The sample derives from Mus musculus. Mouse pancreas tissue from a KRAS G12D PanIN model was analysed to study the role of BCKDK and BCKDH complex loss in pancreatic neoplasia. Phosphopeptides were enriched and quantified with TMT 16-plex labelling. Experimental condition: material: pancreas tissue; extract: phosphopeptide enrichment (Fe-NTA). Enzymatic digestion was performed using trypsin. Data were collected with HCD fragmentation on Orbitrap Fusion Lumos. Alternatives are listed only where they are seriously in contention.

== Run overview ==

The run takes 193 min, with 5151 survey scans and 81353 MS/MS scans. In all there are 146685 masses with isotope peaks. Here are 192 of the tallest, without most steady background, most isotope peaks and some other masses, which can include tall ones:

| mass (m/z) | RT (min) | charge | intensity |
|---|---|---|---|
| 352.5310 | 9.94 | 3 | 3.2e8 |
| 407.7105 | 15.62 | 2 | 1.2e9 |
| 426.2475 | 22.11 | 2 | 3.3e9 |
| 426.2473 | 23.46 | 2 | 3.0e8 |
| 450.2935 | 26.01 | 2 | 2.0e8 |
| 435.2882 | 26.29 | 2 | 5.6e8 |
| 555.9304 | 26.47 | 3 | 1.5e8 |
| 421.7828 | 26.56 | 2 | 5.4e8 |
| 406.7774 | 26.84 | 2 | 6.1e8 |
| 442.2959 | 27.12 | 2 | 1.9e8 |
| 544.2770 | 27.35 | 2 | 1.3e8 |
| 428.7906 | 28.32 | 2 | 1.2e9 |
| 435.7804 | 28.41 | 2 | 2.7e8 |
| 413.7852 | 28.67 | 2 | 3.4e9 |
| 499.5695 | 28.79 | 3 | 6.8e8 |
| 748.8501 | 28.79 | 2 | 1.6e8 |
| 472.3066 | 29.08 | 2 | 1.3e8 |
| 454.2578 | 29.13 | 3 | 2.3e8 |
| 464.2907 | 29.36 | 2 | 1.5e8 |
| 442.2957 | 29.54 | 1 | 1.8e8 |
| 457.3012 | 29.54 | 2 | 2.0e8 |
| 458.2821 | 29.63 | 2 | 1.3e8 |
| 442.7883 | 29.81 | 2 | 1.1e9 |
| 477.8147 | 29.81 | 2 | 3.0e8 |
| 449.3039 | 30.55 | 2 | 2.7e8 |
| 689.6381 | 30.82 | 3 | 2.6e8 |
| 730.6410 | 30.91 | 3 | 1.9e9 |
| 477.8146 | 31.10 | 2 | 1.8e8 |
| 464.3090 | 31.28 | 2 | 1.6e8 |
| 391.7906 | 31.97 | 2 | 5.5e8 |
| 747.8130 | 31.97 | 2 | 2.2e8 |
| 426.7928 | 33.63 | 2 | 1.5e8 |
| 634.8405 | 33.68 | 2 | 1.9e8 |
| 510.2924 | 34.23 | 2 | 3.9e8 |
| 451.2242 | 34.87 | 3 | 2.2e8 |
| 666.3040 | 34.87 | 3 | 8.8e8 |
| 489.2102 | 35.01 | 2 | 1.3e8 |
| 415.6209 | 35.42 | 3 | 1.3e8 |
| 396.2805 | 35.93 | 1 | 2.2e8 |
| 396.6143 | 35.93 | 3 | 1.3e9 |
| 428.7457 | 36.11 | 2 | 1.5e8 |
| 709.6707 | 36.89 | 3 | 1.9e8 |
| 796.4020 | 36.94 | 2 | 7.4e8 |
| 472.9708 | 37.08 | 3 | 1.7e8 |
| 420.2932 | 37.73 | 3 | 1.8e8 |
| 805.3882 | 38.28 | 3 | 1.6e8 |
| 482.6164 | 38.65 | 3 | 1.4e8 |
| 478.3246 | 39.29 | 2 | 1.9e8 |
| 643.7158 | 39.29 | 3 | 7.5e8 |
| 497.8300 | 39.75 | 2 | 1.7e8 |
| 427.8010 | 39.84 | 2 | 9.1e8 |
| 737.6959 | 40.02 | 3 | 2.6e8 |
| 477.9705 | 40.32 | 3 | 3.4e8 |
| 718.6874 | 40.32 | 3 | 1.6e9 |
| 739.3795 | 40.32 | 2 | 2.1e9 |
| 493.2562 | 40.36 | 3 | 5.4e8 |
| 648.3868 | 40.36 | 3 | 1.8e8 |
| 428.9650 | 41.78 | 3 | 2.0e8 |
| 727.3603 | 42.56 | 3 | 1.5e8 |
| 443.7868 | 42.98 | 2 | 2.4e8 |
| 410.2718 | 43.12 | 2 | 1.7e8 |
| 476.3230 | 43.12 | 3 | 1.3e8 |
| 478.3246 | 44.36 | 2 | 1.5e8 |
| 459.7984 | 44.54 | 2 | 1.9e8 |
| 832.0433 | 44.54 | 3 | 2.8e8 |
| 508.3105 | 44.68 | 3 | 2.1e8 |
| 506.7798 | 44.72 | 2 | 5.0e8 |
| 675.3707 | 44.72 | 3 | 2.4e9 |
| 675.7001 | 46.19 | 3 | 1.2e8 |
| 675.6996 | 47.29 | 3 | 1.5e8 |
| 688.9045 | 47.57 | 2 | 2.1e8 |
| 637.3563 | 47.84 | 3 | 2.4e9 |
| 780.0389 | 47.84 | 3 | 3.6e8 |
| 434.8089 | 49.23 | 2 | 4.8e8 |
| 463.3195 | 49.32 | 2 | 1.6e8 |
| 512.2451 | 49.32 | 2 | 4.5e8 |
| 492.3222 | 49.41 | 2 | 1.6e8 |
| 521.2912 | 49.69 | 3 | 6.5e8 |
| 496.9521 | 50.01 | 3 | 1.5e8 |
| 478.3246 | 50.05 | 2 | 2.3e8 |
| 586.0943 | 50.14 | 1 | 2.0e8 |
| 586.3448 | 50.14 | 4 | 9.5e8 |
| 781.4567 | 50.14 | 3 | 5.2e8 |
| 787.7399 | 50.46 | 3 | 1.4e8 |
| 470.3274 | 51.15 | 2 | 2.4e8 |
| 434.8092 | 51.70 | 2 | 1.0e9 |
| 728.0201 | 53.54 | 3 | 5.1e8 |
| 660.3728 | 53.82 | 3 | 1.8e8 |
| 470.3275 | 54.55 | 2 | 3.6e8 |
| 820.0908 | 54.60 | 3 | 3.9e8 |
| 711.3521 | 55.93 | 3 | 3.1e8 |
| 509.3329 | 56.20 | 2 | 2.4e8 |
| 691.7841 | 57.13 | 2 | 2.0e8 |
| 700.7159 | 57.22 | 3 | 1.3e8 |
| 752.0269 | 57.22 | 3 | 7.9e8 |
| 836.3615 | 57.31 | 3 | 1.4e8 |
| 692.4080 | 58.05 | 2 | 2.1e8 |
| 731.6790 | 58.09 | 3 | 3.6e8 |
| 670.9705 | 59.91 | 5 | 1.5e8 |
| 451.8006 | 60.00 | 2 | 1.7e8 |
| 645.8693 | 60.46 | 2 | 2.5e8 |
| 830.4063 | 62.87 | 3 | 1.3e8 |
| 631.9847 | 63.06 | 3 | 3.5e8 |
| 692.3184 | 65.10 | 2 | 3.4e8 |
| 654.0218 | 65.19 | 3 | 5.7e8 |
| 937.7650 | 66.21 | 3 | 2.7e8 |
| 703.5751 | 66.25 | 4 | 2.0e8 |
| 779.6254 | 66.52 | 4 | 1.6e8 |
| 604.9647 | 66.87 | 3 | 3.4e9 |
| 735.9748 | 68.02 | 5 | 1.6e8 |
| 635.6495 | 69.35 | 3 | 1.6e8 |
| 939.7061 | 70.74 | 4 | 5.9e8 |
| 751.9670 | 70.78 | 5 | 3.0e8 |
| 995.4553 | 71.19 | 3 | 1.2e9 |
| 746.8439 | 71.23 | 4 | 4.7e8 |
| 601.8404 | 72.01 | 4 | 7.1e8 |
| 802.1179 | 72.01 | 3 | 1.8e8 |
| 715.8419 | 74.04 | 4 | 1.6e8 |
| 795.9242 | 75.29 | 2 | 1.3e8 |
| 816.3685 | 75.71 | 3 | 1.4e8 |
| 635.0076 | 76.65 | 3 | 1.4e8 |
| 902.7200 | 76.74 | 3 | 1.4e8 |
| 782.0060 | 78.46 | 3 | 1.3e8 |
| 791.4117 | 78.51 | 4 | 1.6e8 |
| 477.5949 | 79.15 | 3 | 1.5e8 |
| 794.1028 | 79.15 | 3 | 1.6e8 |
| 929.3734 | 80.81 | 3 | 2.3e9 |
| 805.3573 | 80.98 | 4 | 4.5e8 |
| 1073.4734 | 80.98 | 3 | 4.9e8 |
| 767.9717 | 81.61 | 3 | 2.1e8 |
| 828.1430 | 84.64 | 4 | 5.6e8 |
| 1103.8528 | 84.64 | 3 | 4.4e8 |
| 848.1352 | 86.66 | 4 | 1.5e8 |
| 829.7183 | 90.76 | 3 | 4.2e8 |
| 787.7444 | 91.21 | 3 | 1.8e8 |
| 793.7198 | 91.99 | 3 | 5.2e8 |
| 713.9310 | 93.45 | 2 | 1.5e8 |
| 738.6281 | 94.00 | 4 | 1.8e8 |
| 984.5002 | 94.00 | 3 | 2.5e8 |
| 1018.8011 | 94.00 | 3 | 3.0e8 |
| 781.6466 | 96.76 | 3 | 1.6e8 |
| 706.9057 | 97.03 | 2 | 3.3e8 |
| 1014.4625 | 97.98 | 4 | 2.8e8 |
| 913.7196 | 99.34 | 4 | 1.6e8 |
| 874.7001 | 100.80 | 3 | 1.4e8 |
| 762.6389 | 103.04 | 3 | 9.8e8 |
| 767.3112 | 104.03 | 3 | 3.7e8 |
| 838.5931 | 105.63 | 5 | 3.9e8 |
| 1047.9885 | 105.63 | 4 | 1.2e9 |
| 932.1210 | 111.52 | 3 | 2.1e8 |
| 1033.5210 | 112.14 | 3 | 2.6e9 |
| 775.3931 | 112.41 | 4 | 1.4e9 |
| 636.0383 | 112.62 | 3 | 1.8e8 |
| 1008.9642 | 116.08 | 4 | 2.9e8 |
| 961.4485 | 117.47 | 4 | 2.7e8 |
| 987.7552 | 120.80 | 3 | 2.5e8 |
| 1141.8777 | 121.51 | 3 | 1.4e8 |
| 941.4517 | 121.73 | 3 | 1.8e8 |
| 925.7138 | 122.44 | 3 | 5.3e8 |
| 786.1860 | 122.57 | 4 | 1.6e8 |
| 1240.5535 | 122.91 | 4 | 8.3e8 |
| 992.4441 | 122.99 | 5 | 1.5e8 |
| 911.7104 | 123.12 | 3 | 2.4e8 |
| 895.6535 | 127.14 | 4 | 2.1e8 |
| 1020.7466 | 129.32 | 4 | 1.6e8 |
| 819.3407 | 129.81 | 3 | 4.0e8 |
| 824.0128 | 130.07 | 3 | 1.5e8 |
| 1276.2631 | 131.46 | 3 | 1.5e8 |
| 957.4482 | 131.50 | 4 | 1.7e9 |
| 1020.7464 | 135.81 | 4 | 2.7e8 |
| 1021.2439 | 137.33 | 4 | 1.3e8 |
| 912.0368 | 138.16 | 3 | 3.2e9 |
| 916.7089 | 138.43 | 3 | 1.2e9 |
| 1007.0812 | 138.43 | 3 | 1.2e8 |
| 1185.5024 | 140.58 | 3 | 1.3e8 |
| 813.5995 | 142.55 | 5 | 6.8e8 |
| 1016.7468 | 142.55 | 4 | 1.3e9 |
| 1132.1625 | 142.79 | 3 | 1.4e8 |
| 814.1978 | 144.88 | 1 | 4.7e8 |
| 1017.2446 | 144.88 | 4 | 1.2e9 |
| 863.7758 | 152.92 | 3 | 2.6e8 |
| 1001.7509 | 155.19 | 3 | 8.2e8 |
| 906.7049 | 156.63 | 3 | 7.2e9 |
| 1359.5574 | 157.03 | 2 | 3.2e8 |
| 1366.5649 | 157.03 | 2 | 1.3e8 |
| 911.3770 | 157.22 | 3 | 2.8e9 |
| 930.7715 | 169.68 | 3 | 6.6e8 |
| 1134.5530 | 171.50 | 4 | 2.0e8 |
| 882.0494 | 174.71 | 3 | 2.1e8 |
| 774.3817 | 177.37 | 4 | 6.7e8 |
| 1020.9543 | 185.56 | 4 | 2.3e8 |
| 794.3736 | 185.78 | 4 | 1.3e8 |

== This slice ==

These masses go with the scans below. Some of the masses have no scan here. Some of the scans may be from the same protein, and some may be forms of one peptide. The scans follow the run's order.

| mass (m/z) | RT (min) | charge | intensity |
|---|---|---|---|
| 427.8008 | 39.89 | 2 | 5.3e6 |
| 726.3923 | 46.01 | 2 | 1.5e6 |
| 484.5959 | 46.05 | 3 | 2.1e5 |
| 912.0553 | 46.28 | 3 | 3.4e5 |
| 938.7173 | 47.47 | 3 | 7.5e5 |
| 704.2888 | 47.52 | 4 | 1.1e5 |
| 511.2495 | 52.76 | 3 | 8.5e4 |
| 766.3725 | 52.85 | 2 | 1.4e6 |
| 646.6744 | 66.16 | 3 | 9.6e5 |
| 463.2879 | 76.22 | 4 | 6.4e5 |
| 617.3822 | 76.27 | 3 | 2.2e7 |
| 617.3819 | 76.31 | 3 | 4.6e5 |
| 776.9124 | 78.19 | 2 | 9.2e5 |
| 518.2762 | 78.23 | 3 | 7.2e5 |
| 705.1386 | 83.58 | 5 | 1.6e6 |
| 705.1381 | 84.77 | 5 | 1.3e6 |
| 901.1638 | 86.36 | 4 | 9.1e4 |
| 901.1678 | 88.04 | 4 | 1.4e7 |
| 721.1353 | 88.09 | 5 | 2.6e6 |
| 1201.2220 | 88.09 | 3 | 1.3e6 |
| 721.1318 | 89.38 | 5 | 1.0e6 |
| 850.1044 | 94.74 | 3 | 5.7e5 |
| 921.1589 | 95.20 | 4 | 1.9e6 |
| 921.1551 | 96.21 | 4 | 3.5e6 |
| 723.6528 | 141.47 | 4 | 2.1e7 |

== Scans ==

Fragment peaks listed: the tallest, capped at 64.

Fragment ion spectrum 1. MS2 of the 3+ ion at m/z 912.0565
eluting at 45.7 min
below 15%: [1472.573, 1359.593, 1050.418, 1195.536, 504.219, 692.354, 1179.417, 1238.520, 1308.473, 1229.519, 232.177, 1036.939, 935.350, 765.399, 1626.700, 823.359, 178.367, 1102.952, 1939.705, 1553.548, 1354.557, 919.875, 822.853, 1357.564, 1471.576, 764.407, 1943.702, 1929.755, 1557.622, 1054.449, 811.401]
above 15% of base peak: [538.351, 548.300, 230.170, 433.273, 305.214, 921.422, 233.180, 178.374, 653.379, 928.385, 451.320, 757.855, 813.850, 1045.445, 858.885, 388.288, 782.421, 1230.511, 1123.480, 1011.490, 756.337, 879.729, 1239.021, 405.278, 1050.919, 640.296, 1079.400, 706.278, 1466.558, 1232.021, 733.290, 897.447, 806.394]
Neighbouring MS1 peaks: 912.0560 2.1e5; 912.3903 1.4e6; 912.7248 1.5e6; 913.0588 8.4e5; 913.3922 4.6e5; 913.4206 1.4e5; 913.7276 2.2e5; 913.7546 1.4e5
Proposed sequence: [TMTpro]-QNGSNDSDRYS[Phospho]DNDEDSK[TMTpro] (55%); else [TMTpro]-QNGSNDS[Phospho]DRYSDNDEDSK[TMTpro] (25%); else [TMTpro]-QNGS[Phospho]NDSDRYSDNDEDSK[TMTpro] (5%)
The doubt is over which residue is modified.
Protein: Lamina-associated polypeptide 2, isoforms beta/delta/epsilon/gamma (Tmpo, Q61029)
Matched peaks for the leading candidate:
538.351 y2
433.273 b1
305.214 tag ion
653.379 y3
451.320 y1
757.855 y10-H3PO4 2+
1045.445 y16-H3PO4 2+
858.885 y12-H3PO4 2+
782.421 y4
1011.490 y6
405.278 a1
897.447 y5
1195.536 y8-H3PO4
765.399 y4-NH3
764.407 y4-H2O
1929.755 y13

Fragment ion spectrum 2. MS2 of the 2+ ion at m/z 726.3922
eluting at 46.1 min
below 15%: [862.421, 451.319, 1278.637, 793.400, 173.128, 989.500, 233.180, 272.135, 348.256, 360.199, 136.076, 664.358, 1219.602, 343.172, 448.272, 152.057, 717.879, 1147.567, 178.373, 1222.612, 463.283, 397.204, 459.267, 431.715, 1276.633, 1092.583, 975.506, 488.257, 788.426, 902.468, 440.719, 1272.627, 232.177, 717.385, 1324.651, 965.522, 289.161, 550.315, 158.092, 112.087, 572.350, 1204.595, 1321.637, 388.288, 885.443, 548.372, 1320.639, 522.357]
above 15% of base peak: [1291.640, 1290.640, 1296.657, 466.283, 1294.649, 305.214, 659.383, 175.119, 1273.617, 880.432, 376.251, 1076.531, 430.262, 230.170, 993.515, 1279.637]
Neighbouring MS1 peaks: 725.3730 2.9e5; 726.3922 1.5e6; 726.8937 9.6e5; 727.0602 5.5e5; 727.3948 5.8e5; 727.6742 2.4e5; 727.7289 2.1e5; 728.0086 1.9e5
Proposed sequence: [TMTpro]-ASSNESLVANR (99%)
Protein: Lamina-associated polypeptide 2, isoforms beta/delta/epsilon/gamma (Tmpo, Q61029)
Matched peaks:
305.214 tag ion
659.383 y6
175.119 y1
880.432 b6
376.251 b1
1076.531 y10
993.515 b7
862.421 b6-H2O
793.400 b5
989.500 y9
272.135 y2-NH3
348.256 a1
360.199 y3
664.358 b4
343.172 y3-NH3
717.879 p-NH3 2+
463.283 b2
459.267 y4
1092.583 b8
975.506 b7-H2O
788.426 y7
902.468 y8
717.385 p-H2O 2+
965.522 a7
289.161 y2
550.315 b3
158.092 y1-NH3
112.087 Imm-R-NH3
572.350 y5
885.443 y8-NH3

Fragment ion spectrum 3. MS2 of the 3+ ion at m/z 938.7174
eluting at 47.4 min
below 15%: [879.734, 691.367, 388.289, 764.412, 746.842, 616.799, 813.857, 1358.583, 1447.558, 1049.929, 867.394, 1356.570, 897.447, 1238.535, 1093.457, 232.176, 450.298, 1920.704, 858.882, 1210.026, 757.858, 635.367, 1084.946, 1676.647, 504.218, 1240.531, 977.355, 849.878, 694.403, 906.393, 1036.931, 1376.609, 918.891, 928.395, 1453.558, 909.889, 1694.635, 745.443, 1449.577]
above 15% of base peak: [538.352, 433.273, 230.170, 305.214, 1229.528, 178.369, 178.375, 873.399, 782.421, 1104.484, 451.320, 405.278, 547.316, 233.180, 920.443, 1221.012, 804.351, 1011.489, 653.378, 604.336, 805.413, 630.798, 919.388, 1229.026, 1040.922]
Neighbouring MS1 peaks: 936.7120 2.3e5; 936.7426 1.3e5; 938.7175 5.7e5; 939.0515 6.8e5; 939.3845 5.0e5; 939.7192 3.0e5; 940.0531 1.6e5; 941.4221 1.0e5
Proposed sequence: [TMTpro]-QNGSNDS[Phospho]DRYS[Phospho]DNDEDSK[TMTpro] (90%); else [TMTpro]-QNGSNDS[Phospho]DRY[Phospho]SDNDEDSK[TMTpro] (5%)
The doubt is over which residue is modified.
Protein: Lamina-associated polypeptide 2, isoforms beta/delta/epsilon/gamma (Tmpo, Q61029)
Matched peaks for the leading candidate:
538.352 y2
433.273 b1
305.214 tag ion
782.421 y4
1104.484 b8-H3PO4
451.320 y1
405.278 a1
547.316 b2
920.443 b6
1011.489 y6
653.378 y3
604.336 b3
805.413 b5
630.798 b9-H3PO4 2+
691.367 b4
764.412 y4-H2O
897.447 y5
757.858 y10-H3PO4 2+
635.367 y3-H2O

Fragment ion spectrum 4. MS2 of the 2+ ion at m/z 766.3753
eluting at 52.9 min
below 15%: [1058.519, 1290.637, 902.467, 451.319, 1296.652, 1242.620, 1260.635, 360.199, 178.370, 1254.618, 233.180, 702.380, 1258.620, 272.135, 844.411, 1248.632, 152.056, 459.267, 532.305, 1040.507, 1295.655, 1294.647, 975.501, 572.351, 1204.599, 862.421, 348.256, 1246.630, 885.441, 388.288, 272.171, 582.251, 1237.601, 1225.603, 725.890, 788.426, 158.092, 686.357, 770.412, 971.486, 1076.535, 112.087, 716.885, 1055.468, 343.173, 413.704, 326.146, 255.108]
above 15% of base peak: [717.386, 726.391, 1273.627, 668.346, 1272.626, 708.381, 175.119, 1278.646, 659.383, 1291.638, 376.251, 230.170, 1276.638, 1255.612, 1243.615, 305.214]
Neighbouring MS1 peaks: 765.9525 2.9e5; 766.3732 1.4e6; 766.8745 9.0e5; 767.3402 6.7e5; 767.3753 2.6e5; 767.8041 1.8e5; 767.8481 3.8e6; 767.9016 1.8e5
Relative to scan 2, the neutral mass is about 79.97 Da heavier. Shared peaks include that scan's b1, y1, y3, y4, y5, y6, y7 and y8.
Proposed sequence: [TMTpro]-ASS[Phospho]NESLVANR (90%); else [TMTpro]-AS[Phospho]SNESLVANR (5%)
The doubt is over which residue is modified.
Protein: Lamina-associated polypeptide 2, isoforms beta/delta/epsilon/gamma (Tmpo, Q61029)
Matched peaks for the leading candidate:
717.386 p-H3PO4 2+
175.119 y1
659.383 y6
376.251 b1
305.214 tag ion
1058.519 y10-H3PO4
902.467 y8
360.199 y3
272.135 y2-NH3
459.267 y4
532.305 b3-H3PO4
975.501 b7-H3PO4
572.351 y5
862.421 b6-H3PO4
348.256 a1
885.441 y8-NH3
788.426 y7
158.092 y1-NH3
770.412 y7-H2O
971.486 y9-H3PO4
112.087 Imm-R-NH3
1055.468 b7-H2O
343.173 y3-NH3

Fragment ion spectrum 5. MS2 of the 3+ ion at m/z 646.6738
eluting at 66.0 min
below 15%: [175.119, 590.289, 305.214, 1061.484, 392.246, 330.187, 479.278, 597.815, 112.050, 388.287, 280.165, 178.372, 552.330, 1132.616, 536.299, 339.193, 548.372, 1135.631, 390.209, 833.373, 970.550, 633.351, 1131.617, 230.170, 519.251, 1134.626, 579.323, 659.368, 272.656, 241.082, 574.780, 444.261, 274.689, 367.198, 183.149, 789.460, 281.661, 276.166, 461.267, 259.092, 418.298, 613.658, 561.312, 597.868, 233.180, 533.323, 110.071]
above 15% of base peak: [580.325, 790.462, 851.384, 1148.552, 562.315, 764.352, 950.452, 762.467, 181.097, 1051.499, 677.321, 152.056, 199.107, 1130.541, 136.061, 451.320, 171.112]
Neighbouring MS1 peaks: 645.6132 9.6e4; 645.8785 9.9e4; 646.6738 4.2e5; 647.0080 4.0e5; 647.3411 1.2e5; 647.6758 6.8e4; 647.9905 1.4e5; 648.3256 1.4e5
Proposed sequence: [TMTpro]-SSTPLPTVSSSAENTR (99%)
Protein: Lamina-associated polypeptide 2, isoforms beta/delta/epsilon/gamma (Tmpo, Q61029)
Matched peaks:
580.325 b3
790.462 b5
851.384 y8
1148.552 y11
562.315 b3-H2O
764.352 y7
950.452 y9
762.467 a5
181.097 int TP-H2O
1051.499 y10
677.321 y6
199.107 int TP
1130.541 y11-H2O
171.112 int TP-CO
175.119 y1
590.289 y5
305.214 tag ion
392.246 b1
479.278 b2
552.330 a3
390.209 y3
833.373 y8-H2O
970.550 b7-H2O
519.251 y4
659.368 b4-H2O
574.780 y11 2+
276.166 y2
461.267 b2-H2O

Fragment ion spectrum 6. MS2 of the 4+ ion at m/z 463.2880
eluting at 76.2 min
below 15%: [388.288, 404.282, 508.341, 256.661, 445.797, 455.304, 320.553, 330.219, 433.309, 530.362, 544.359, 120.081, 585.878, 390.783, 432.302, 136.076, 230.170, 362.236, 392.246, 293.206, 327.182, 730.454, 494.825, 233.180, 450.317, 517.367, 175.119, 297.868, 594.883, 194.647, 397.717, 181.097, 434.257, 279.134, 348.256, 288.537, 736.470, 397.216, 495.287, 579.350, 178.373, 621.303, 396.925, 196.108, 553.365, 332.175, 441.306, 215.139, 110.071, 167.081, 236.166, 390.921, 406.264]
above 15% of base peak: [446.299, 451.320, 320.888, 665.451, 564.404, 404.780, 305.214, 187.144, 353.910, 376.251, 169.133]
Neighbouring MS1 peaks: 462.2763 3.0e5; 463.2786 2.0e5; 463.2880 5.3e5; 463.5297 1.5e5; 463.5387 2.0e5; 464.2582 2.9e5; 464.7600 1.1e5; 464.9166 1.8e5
Proposed sequence: [TMTpro]-AK[TMTpro]T[Phospho]PVTLK[TMTpro] (99%)
Protein: Lamina-associated polypeptide 2, isoforms beta/delta/epsilon/gamma (Tmpo, Q61029)
Matched peaks:
446.299 b3-H3PO4 2+
451.320 y1
665.451 y3
564.404 y2
404.780 b2 2+
305.214 tag ion
187.144 int TL-CO
376.251 b1
433.309 y1-H2O
544.359 b5-H3PO4 2+
494.825 b4-H3PO4 2+
594.883 b6-H3PO4 2+
348.256 a1
495.287 b3 2+
215.139 int TL

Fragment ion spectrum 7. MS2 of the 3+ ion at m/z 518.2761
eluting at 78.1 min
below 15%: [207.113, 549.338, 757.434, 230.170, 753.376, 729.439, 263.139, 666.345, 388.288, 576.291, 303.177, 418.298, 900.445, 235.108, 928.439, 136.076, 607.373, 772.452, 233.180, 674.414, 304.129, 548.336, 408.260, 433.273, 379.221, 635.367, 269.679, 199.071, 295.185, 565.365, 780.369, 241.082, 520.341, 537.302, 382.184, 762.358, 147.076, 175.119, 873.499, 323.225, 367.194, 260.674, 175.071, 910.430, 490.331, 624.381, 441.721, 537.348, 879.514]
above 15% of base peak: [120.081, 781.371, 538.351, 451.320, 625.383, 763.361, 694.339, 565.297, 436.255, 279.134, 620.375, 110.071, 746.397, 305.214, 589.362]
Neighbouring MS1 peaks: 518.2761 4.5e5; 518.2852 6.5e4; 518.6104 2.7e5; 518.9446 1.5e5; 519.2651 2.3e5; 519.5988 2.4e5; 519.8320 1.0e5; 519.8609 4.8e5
Proposed sequence: [TMTpro]-MEESFSSK[TMTpro] (99%)
Protein: Lamina-associated polypeptide 2, isoforms beta/delta/epsilon/gamma (Tmpo, Q61029)
Matched peaks:
120.081 Imm-F
781.371 b4
538.351 y2
451.320 y1
625.383 y3
763.361 b4-H2O
694.339 b3
565.297 b2
436.255 b1
305.214 tag ion
207.113 int SF-CO
753.376 a4
666.345 a3
900.445 a5
235.108 int SF
928.439 b5
607.373 y3-H2O
772.452 y4
408.260 a1
269.679 y2 2+
520.341 y2-H2O
537.302 a2
147.076 int SS-CO
260.674 y2-H2O 2+
175.071 int SS
910.430 b5-H2O

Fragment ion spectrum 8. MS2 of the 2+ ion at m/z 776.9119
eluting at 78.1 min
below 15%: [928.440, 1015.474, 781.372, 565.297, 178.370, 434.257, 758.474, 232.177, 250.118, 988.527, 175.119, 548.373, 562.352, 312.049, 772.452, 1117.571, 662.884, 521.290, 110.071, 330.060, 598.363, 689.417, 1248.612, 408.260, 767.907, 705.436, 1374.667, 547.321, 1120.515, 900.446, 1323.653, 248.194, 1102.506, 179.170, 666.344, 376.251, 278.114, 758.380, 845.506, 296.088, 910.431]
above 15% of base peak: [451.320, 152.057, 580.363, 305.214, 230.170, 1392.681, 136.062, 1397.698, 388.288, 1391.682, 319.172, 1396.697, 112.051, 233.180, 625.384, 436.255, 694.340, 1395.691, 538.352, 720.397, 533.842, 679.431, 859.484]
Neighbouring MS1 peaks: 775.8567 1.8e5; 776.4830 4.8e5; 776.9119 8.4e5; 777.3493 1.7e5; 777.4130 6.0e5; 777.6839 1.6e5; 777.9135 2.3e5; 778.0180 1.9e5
Same neutral mass as scan 7, in a different charge state and at about the same time. Shared peaks include that scan's b2, b3, b4, b5, y1, y2, y3 and y4.
Proposed sequence: [TMTpro]-MEESFSSK[TMTpro] (99%)
Protein: Lamina-associated polypeptide 2, isoforms beta/delta/epsilon/gamma (Tmpo, Q61029)
Matched peaks:
451.320 y1
305.214 tag ion
625.384 y3
436.255 b1
694.340 b3
538.352 y2
859.484 y5
928.440 b5
1015.474 b6
781.372 b4
565.297 b2
988.527 y6
772.452 y4
1117.571 y7
408.260 a1
767.907 p-H2O 2+
900.446 a5
1102.506 b7
666.344 a3
910.431 b5-H2O

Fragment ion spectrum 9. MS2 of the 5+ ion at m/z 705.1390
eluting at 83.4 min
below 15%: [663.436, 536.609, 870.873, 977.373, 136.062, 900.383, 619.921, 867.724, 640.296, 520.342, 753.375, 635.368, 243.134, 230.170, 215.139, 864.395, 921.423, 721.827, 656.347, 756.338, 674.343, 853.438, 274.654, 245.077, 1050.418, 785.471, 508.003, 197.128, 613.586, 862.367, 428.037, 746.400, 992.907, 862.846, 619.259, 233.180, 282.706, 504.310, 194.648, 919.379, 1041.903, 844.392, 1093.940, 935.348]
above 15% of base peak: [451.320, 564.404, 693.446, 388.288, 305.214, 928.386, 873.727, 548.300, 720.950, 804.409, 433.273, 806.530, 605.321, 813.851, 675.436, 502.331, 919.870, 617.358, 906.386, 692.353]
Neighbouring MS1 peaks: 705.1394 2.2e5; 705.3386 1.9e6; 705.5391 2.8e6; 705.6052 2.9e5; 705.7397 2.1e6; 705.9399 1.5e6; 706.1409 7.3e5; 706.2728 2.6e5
Proposed sequence: [TMTpro]-QNGSNDS[Phospho]DRYSDNDEDSK[TMTpro]IELK[TMTpro] (35%); else [TMTpro]-QNGSNDSDRY[Phospho]SDNDEDSK[TMTpro]IELK[TMTpro] (25%); else [TMTpro]-QNGSNDSDRYS[Phospho]DNDEDSK[TMTpro]IELK[TMTpro] (20%); else [TMTpro]-QNGS[Phospho]NDSDRYSDNDEDSK[TMTpro]IELK[TMTpro] (5%)
The doubt is over which residue is modified.
Protein: Lamina-associated polypeptide 2, isoforms beta/delta/epsilon/gamma (Tmpo, Q61029)
Matched peaks for the leading candidate:
451.320 y1
564.404 y2
693.446 y3
305.214 tag ion
720.950 y7 2+
433.273 b1
806.530 y4
675.436 y3-H2O
617.358 int DSK[TMTpro]-H2O
663.436 y6 2+
619.921 y5 2+
635.368 int DSK[TMTpro]
674.343 b4-NH3
785.471 y8 2+
282.706 y2 2+

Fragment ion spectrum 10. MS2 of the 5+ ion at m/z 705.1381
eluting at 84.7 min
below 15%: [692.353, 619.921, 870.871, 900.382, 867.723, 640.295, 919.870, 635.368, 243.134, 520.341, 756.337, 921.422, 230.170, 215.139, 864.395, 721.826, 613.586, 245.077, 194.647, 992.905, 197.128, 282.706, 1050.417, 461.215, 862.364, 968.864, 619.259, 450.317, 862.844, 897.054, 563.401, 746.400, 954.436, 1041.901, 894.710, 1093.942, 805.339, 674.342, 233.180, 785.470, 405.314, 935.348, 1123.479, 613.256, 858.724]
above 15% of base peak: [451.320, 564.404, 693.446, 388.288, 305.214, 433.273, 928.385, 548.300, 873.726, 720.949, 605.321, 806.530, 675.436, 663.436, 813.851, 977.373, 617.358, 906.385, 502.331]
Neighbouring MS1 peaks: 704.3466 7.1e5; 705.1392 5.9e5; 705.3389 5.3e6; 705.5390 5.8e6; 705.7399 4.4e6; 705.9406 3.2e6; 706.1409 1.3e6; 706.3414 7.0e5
Proposed sequence: [TMTpro]-QNGSNDS[Phospho]DRYSDNDEDSK[TMTpro]IELK[TMTpro] (35%); else [TMTpro]-QNGSNDSDRYS[Phospho]DNDEDSK[TMTpro]IELK[TMTpro] (25%); else [TMTpro]-QNGSNDSDRY[Phospho]SDNDEDSK[TMTpro]IELK[TMTpro] (15%); else [TMTpro]-QNGS[Phospho]NDSDRYSDNDEDSK[TMTpro]IELK[TMTpro] (15%)
The doubt is over which residue is modified.
Protein: Lamina-associated polypeptide 2, isoforms beta/delta/epsilon/gamma (Tmpo, Q61029)
Matched peaks for the leading candidate:
451.320 y1
564.404 y2
693.446 y3
305.214 tag ion
433.273 b1
720.949 y7 2+
806.530 y4
675.436 y3-H2O
663.436 y6 2+
617.358 int DSK[TMTpro]-H2O
502.331 int SK[TMTpro]-H2O
619.921 y5 2+
635.368 int DSK[TMTpro]
243.134 int IE
520.341 int SK[TMTpro]
215.139 int IE-CO
245.077 int DE
282.706 y2 2+
674.342 b4-NH3
785.470 y8 2+

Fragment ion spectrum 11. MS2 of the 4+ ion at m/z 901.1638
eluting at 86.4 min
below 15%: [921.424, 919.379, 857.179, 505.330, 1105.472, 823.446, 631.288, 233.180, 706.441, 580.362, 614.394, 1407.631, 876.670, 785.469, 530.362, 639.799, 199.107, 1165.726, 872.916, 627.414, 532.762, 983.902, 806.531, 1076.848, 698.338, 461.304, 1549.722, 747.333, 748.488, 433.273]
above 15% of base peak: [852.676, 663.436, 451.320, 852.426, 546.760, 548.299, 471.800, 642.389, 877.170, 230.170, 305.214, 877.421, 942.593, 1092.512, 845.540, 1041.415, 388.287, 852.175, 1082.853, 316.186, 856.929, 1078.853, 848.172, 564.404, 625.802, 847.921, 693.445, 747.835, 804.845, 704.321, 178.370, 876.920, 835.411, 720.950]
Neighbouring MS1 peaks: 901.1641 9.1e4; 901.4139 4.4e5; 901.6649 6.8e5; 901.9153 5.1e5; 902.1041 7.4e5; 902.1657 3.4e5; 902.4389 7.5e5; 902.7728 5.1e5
Proposed sequence: [TMTpro]-QNGSNDSDRY[Phospho]S[Phospho]DNDEDSK[TMTpro]IELK[TMTpro] (40%); else [TMTpro]-QNGS[Phospho]NDS[Phospho]DRYSDNDEDSK[TMTpro]IELK[TMTpro] (15%); else [TMTpro]-QNGS[Phospho]NDSDRYS[Phospho]DNDEDSK[TMTpro]IELK[TMTpro] (10%); else [TMTpro]-QNGSNDS[Phospho]DRYS[Phospho]DNDEDSK[TMTpro]IELK[TMTpro] (10%)
The doubt is over which residue is modified.
Protein: Lamina-associated polypeptide 2, isoforms beta/delta/epsilon/gamma (Tmpo, Q61029), if the peptide is right
Matched peaks for the leading candidate:
663.436 y6 2+
451.320 y1
877.170 p-H3PO4 4+ iso2
305.214 tag ion
877.421 p-H3PO4 4+ iso3
564.404 y2
693.445 y3
876.920 p-H3PO4 4+ iso1
720.950 y7 2+
1105.472 b8-NH3
631.288 b9-NH3 2+
876.670 p-H3PO4 4+
785.469 y8 2+
639.799 b9 2+
806.531 y4
433.273 b1

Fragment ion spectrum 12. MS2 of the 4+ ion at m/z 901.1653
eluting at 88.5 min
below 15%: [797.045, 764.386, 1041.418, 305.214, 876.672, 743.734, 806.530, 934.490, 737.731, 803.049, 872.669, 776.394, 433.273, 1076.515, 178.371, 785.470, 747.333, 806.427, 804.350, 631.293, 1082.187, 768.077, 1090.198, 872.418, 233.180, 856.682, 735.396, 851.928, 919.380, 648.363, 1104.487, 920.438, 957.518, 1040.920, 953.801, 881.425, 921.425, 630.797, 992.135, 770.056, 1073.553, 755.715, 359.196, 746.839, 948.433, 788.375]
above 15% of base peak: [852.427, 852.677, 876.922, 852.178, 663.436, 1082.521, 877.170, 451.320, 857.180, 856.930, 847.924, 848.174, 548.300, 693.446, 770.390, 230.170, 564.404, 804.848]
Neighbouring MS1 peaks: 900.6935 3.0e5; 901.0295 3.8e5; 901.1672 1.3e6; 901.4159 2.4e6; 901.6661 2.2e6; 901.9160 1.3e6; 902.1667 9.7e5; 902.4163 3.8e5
Against scan 3, the neutral mass is about 787.50 Da heavier. Shared peaks include scan 3's b1, b6 and y1.
Proposed sequence: [TMTpro]-QNGSNDS[Phospho]DRYS[Phospho]DNDEDSK[TMTpro]IELK[TMTpro] (85%); else [TMTpro]-QNGSNDS[Phospho]DRY[Phospho]SDNDEDSK[TMTpro]IELK[TMTpro] (10%)
The doubt is over which residue is modified.
Protein: Lamina-associated polypeptide 2, isoforms beta/delta/epsilon/gamma (Tmpo, Q61029)
Matched peaks for the leading candidate:
876.922 p-H3PO4 4+ iso1
663.436 y6 2+
877.170 p-H3PO4 4+ iso2
451.320 y1
693.446 y3
564.404 y2
305.214 tag ion
876.672 p-H3PO4 4+
806.530 y4
433.273 b1
785.470 y8 2+
631.293 b9-H3PO4 2+ iso1
1104.487 b8-H3PO4
920.438 b6
957.518 y11 2+
630.797 b9-H3PO4 2+
1073.553 y13-H3PO4 2+

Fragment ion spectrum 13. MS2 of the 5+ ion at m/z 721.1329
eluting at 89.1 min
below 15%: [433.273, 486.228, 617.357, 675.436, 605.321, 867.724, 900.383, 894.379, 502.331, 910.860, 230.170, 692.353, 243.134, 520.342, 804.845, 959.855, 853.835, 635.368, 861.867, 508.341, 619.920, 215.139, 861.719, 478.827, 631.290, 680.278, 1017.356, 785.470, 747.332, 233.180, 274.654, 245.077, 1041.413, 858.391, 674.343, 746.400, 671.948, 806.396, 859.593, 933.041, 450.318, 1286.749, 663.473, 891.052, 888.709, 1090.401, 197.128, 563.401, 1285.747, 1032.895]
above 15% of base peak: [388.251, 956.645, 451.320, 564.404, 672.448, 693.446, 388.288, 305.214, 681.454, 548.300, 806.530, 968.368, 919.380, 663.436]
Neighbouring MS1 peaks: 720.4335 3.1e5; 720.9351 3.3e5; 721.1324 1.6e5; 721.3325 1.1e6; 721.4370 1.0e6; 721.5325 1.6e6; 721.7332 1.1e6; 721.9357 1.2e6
Proposed sequence: [TMTpro]-QNGSNDS[Phospho]DRYS[Phospho]DNDEDSK[TMTpro]IELK[TMTpro] (35%); else [TMTpro]-QNGSNDS[Phospho]DRY[Phospho]SDNDEDSK[TMTpro]IELK[TMTpro] (15%); else [TMTpro]-QNGS[Phospho]NDS[Phospho]DRYSDNDEDSK[TMTpro]IELK[TMTpro] (10%); else [TMTpro]-QNGSNDSDRY[Phospho]S[Phospho]DNDEDSK[TMTpro]IELK[TMTpro] (10%)
The doubt is over which residue is modified.
Protein: Lamina-associated polypeptide 2, isoforms beta/delta/epsilon/gamma (Tmpo, Q61029), if the peptide is right
Matched peaks for the leading candidate:
451.320 y1
564.404 y2
693.446 y3
305.214 tag ion
806.530 y4
663.436 y6 2+
433.273 b1
617.357 int DSK[TMTpro]-H2O
675.436 y3-H2O
635.368 int DSK[TMTpro]
619.920 y5 2+
785.470 y8 2+
674.343 b4-NH3

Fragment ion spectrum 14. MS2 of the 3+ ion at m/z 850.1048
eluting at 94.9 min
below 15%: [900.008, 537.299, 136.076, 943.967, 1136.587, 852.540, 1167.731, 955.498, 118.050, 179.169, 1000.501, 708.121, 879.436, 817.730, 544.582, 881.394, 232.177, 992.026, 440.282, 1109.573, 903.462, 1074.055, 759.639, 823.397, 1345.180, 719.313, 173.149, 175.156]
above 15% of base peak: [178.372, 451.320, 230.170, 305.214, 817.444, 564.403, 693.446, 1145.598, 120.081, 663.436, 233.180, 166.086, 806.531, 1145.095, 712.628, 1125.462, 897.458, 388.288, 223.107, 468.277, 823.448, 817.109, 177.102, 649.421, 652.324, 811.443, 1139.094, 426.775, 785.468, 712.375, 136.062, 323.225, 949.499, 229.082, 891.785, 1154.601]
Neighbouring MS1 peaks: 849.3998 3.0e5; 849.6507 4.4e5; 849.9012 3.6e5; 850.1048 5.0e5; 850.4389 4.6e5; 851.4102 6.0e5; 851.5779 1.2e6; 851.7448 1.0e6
Compared with scan 12, this peptide measures about 1053.34 Da lighter. Recurring here: that scan's y1, y2, y3, y4, y6 2+ and y8 2+.
Proposed sequence: [TMTpro]-YS[Phospho]DNDEDSK[TMTpro]IELK[TMTpro] (99%)
Protein: Lamina-associated polypeptide 2, isoforms beta/delta/epsilon/gamma (Tmpo, Q61029)
Matched peaks:
451.320 y1
305.214 tag ion
817.444 p-H3PO4 3+
564.403 y2
693.446 y3
663.436 y6 2+
806.531 y4
1125.462 b7-H3PO4
468.277 b1
652.324 b3-H3PO4
785.468 y8 2+
900.008 y10 2+
537.299 b2-H3PO4
136.076 Imm-Y
943.967 b11-H3PO4 2+
1000.501 b12-H3PO4 2+
881.394 b5-H3PO4
992.026 y12-H3PO4 2+
440.282 a1

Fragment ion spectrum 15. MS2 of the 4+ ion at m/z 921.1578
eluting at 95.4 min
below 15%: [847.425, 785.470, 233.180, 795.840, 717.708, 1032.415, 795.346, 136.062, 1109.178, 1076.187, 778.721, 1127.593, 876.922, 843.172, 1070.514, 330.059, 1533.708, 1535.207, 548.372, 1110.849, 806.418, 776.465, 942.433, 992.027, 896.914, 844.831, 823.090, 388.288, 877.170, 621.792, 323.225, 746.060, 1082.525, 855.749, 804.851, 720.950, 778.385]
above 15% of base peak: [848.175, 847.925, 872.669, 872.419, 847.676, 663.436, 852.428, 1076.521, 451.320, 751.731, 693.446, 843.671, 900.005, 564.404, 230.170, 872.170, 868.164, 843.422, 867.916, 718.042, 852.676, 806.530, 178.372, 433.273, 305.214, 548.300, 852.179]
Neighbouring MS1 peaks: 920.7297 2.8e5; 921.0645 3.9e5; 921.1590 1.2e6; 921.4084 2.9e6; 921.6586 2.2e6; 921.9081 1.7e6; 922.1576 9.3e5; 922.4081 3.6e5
Relative to scan 12, the neutral mass is about 79.97 Da heavier. Shared peaks include scan 12's b1, y1, y2, y3, y4, y6 2+ and y8 2+.
Proposed sequence: [TMTpro]-QNGS[Phospho]NDS[Phospho]DRYS[Phospho]DNDEDSK[TMTpro]IELK[TMTpro] (50%); else [TMTpro]-QNGS[Phospho]NDS[Phospho]DRY[Phospho]SDNDEDSK[TMTpro]IELK[TMTpro] (10%); else [TMTpro]-QNGSNDS[Phospho]DRY[Phospho]S[Phospho]DNDEDSK[TMTpro]IELK[TMTpro] (10%); else [TMTpro]-QNGS[Phospho]NDSDRY[Phospho]S[Phospho]DNDEDSK[TMTpro]IELK[TMTpro] (10%)
The doubt is over which residue is modified.
Protein: Lamina-associated polypeptide 2, isoforms beta/delta/epsilon/gamma (Tmpo, Q61029)
Matched peaks for the leading candidate:
663.436 y6 2+
451.320 y1
693.446 y3
900.005 y10 2+
564.404 y2
806.530 y4
433.273 b1
305.214 tag ion
785.470 y8 2+
776.465 y8-H2O 2+
992.027 y12-H3PO4 2+
720.950 y7 2+

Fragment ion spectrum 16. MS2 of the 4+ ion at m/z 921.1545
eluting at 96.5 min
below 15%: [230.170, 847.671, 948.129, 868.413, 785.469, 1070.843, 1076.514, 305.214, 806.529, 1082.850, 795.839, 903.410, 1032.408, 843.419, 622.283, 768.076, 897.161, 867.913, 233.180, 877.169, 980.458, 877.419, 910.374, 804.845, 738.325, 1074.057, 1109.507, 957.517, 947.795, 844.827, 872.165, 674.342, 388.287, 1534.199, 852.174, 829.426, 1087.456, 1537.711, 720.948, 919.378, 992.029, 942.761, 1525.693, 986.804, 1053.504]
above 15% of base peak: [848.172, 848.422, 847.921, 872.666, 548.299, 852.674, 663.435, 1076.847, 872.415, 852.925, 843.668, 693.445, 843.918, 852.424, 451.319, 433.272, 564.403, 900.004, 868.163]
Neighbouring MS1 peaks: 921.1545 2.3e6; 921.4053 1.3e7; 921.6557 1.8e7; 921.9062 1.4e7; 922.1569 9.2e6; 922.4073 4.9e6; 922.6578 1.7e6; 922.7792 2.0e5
Against scan 12, this peptide measures about 79.96 Da heavier. Shared peaks include that scan's b1, y1, y2, y3, y4, y6 2+, y8 2+ and y11 2+.
Proposed sequence: [TMTpro]-QNGSNDS[Phospho]DRY[Phospho]S[Phospho]DNDEDSK[TMTpro]IELK[TMTpro] (75%); else [TMTpro]-QNGS[Phospho]NDS[Phospho]DRYS[Phospho]DNDEDSK[TMTpro]IELK[TMTpro] (10%)
The doubt is over which residue is modified.
Protein: Lamina-associated polypeptide 2, isoforms beta/delta/epsilon/gamma (Tmpo, Q61029)
Matched peaks for the leading candidate:
663.435 y6 2+
693.445 y3
451.319 y1
433.272 b1
564.403 y2
900.004 y10 2+
785.469 y8 2+
305.214 tag ion
806.529 y4
903.410 b6-NH3
957.517 y11 2+
674.342 b4-NH3
720.948 y7 2+
992.029 y12-H3PO4 2+

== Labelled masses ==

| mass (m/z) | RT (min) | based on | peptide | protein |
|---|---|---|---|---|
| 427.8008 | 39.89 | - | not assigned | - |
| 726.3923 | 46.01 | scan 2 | [TMTpro]-ASSNESLVANR | Tmpo |
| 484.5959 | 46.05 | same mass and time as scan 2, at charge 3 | [TMTpro]-ASSNESLVANR | Tmpo |
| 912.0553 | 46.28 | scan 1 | [TMTpro]-QNGSNDSDRYS[Phospho]DNDEDSK[TMTpro] (site uncertain) | Tmpo |
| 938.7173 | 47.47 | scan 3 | [TMTpro]-QNGSNDS[Phospho]DRYS[Phospho]DNDEDSK[TMTpro] (site uncertain) | Tmpo |
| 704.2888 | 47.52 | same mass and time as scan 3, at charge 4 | [TMTpro]-QNGSNDS[Phospho]DRYS[Phospho]DNDEDSK[TMTpro] (site uncertain) | Tmpo |
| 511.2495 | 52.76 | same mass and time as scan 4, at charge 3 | [TMTpro]-ASS[Phospho]NESLVANR (site uncertain) | Tmpo |
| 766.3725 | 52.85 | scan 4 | [TMTpro]-ASS[Phospho]NESLVANR (site uncertain) | Tmpo |
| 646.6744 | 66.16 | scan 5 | [TMTpro]-SSTPLPTVSSSAENTR | Tmpo |
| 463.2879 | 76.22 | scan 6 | [TMTpro]-AK[TMTpro]T[Phospho]PVTLK[TMTpro] | Tmpo |
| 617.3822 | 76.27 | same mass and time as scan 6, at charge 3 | [TMTpro]-AK[TMTpro]T[Phospho]PVTLK[TMTpro] | Tmpo |
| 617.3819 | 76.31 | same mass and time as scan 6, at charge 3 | [TMTpro]-AK[TMTpro]T[Phospho]PVTLK[TMTpro] | Tmpo |
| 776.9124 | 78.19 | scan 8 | [TMTpro]-MEESFSSK[TMTpro] | Tmpo |
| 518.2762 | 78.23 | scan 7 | [TMTpro]-MEESFSSK[TMTpro] | Tmpo |
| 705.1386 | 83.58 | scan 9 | [TMTpro]-QNGSNDS[Phospho]DRYSDNDEDSK[TMTpro]IELK[TMTpro] (site uncertain) | Tmpo |
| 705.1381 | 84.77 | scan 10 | [TMTpro]-QNGSNDS[Phospho]DRYSDNDEDSK[TMTpro]IELK[TMTpro] (site uncertain) | Tmpo |
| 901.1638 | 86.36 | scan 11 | [TMTpro]-QNGSNDSDRY[Phospho]S[Phospho]DNDEDSK[TMTpro]IELK[TMTpro] (only a guess) | Tmpo, if the peptide is right |
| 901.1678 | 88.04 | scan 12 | [TMTpro]-QNGSNDS[Phospho]DRYS[Phospho]DNDEDSK[TMTpro]IELK[TMTpro] (site uncertain) | Tmpo |
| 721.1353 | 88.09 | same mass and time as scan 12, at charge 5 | [TMTpro]-QNGSNDS[Phospho]DRYS[Phospho]DNDEDSK[TMTpro]IELK[TMTpro] (site uncertain) | Tmpo |
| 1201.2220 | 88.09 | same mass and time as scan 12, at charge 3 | [TMTpro]-QNGSNDS[Phospho]DRYS[Phospho]DNDEDSK[TMTpro]IELK[TMTpro] (site uncertain) | Tmpo |
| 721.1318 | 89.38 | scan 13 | [TMTpro]-QNGSNDS[Phospho]DRYS[Phospho]DNDEDSK[TMTpro]IELK[TMTpro] (only a guess) | Tmpo, if the peptide is right |
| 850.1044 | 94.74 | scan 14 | [TMTpro]-YS[Phospho]DNDEDSK[TMTpro]IELK[TMTpro] | Tmpo |
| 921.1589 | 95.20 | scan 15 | [TMTpro]-QNGS[Phospho]NDS[Phospho]DRYS[Phospho]DNDEDSK[TMTpro]IELK[TMTpro] (site uncertain) | Tmpo |
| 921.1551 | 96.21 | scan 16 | [TMTpro]-QNGSNDS[Phospho]DRY[Phospho]S[Phospho]DNDEDSK[TMTpro]IELK[TMTpro] (site uncertain) | Tmpo |
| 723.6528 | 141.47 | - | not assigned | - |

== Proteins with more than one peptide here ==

- Scans 1, 2, 3, 4, 5, 6, 7, 8, 9, 10, 12, 14, 15 and 16: 7 peptides of Lamina-associated polypeptide 2, isoforms beta/delta/epsilon/gamma (Tmpo, Q61029). These scans cover residues 157-194, 205-212, 286-296 and 381-388 of its 452 residues. Scans 11 and 13 may belong here too.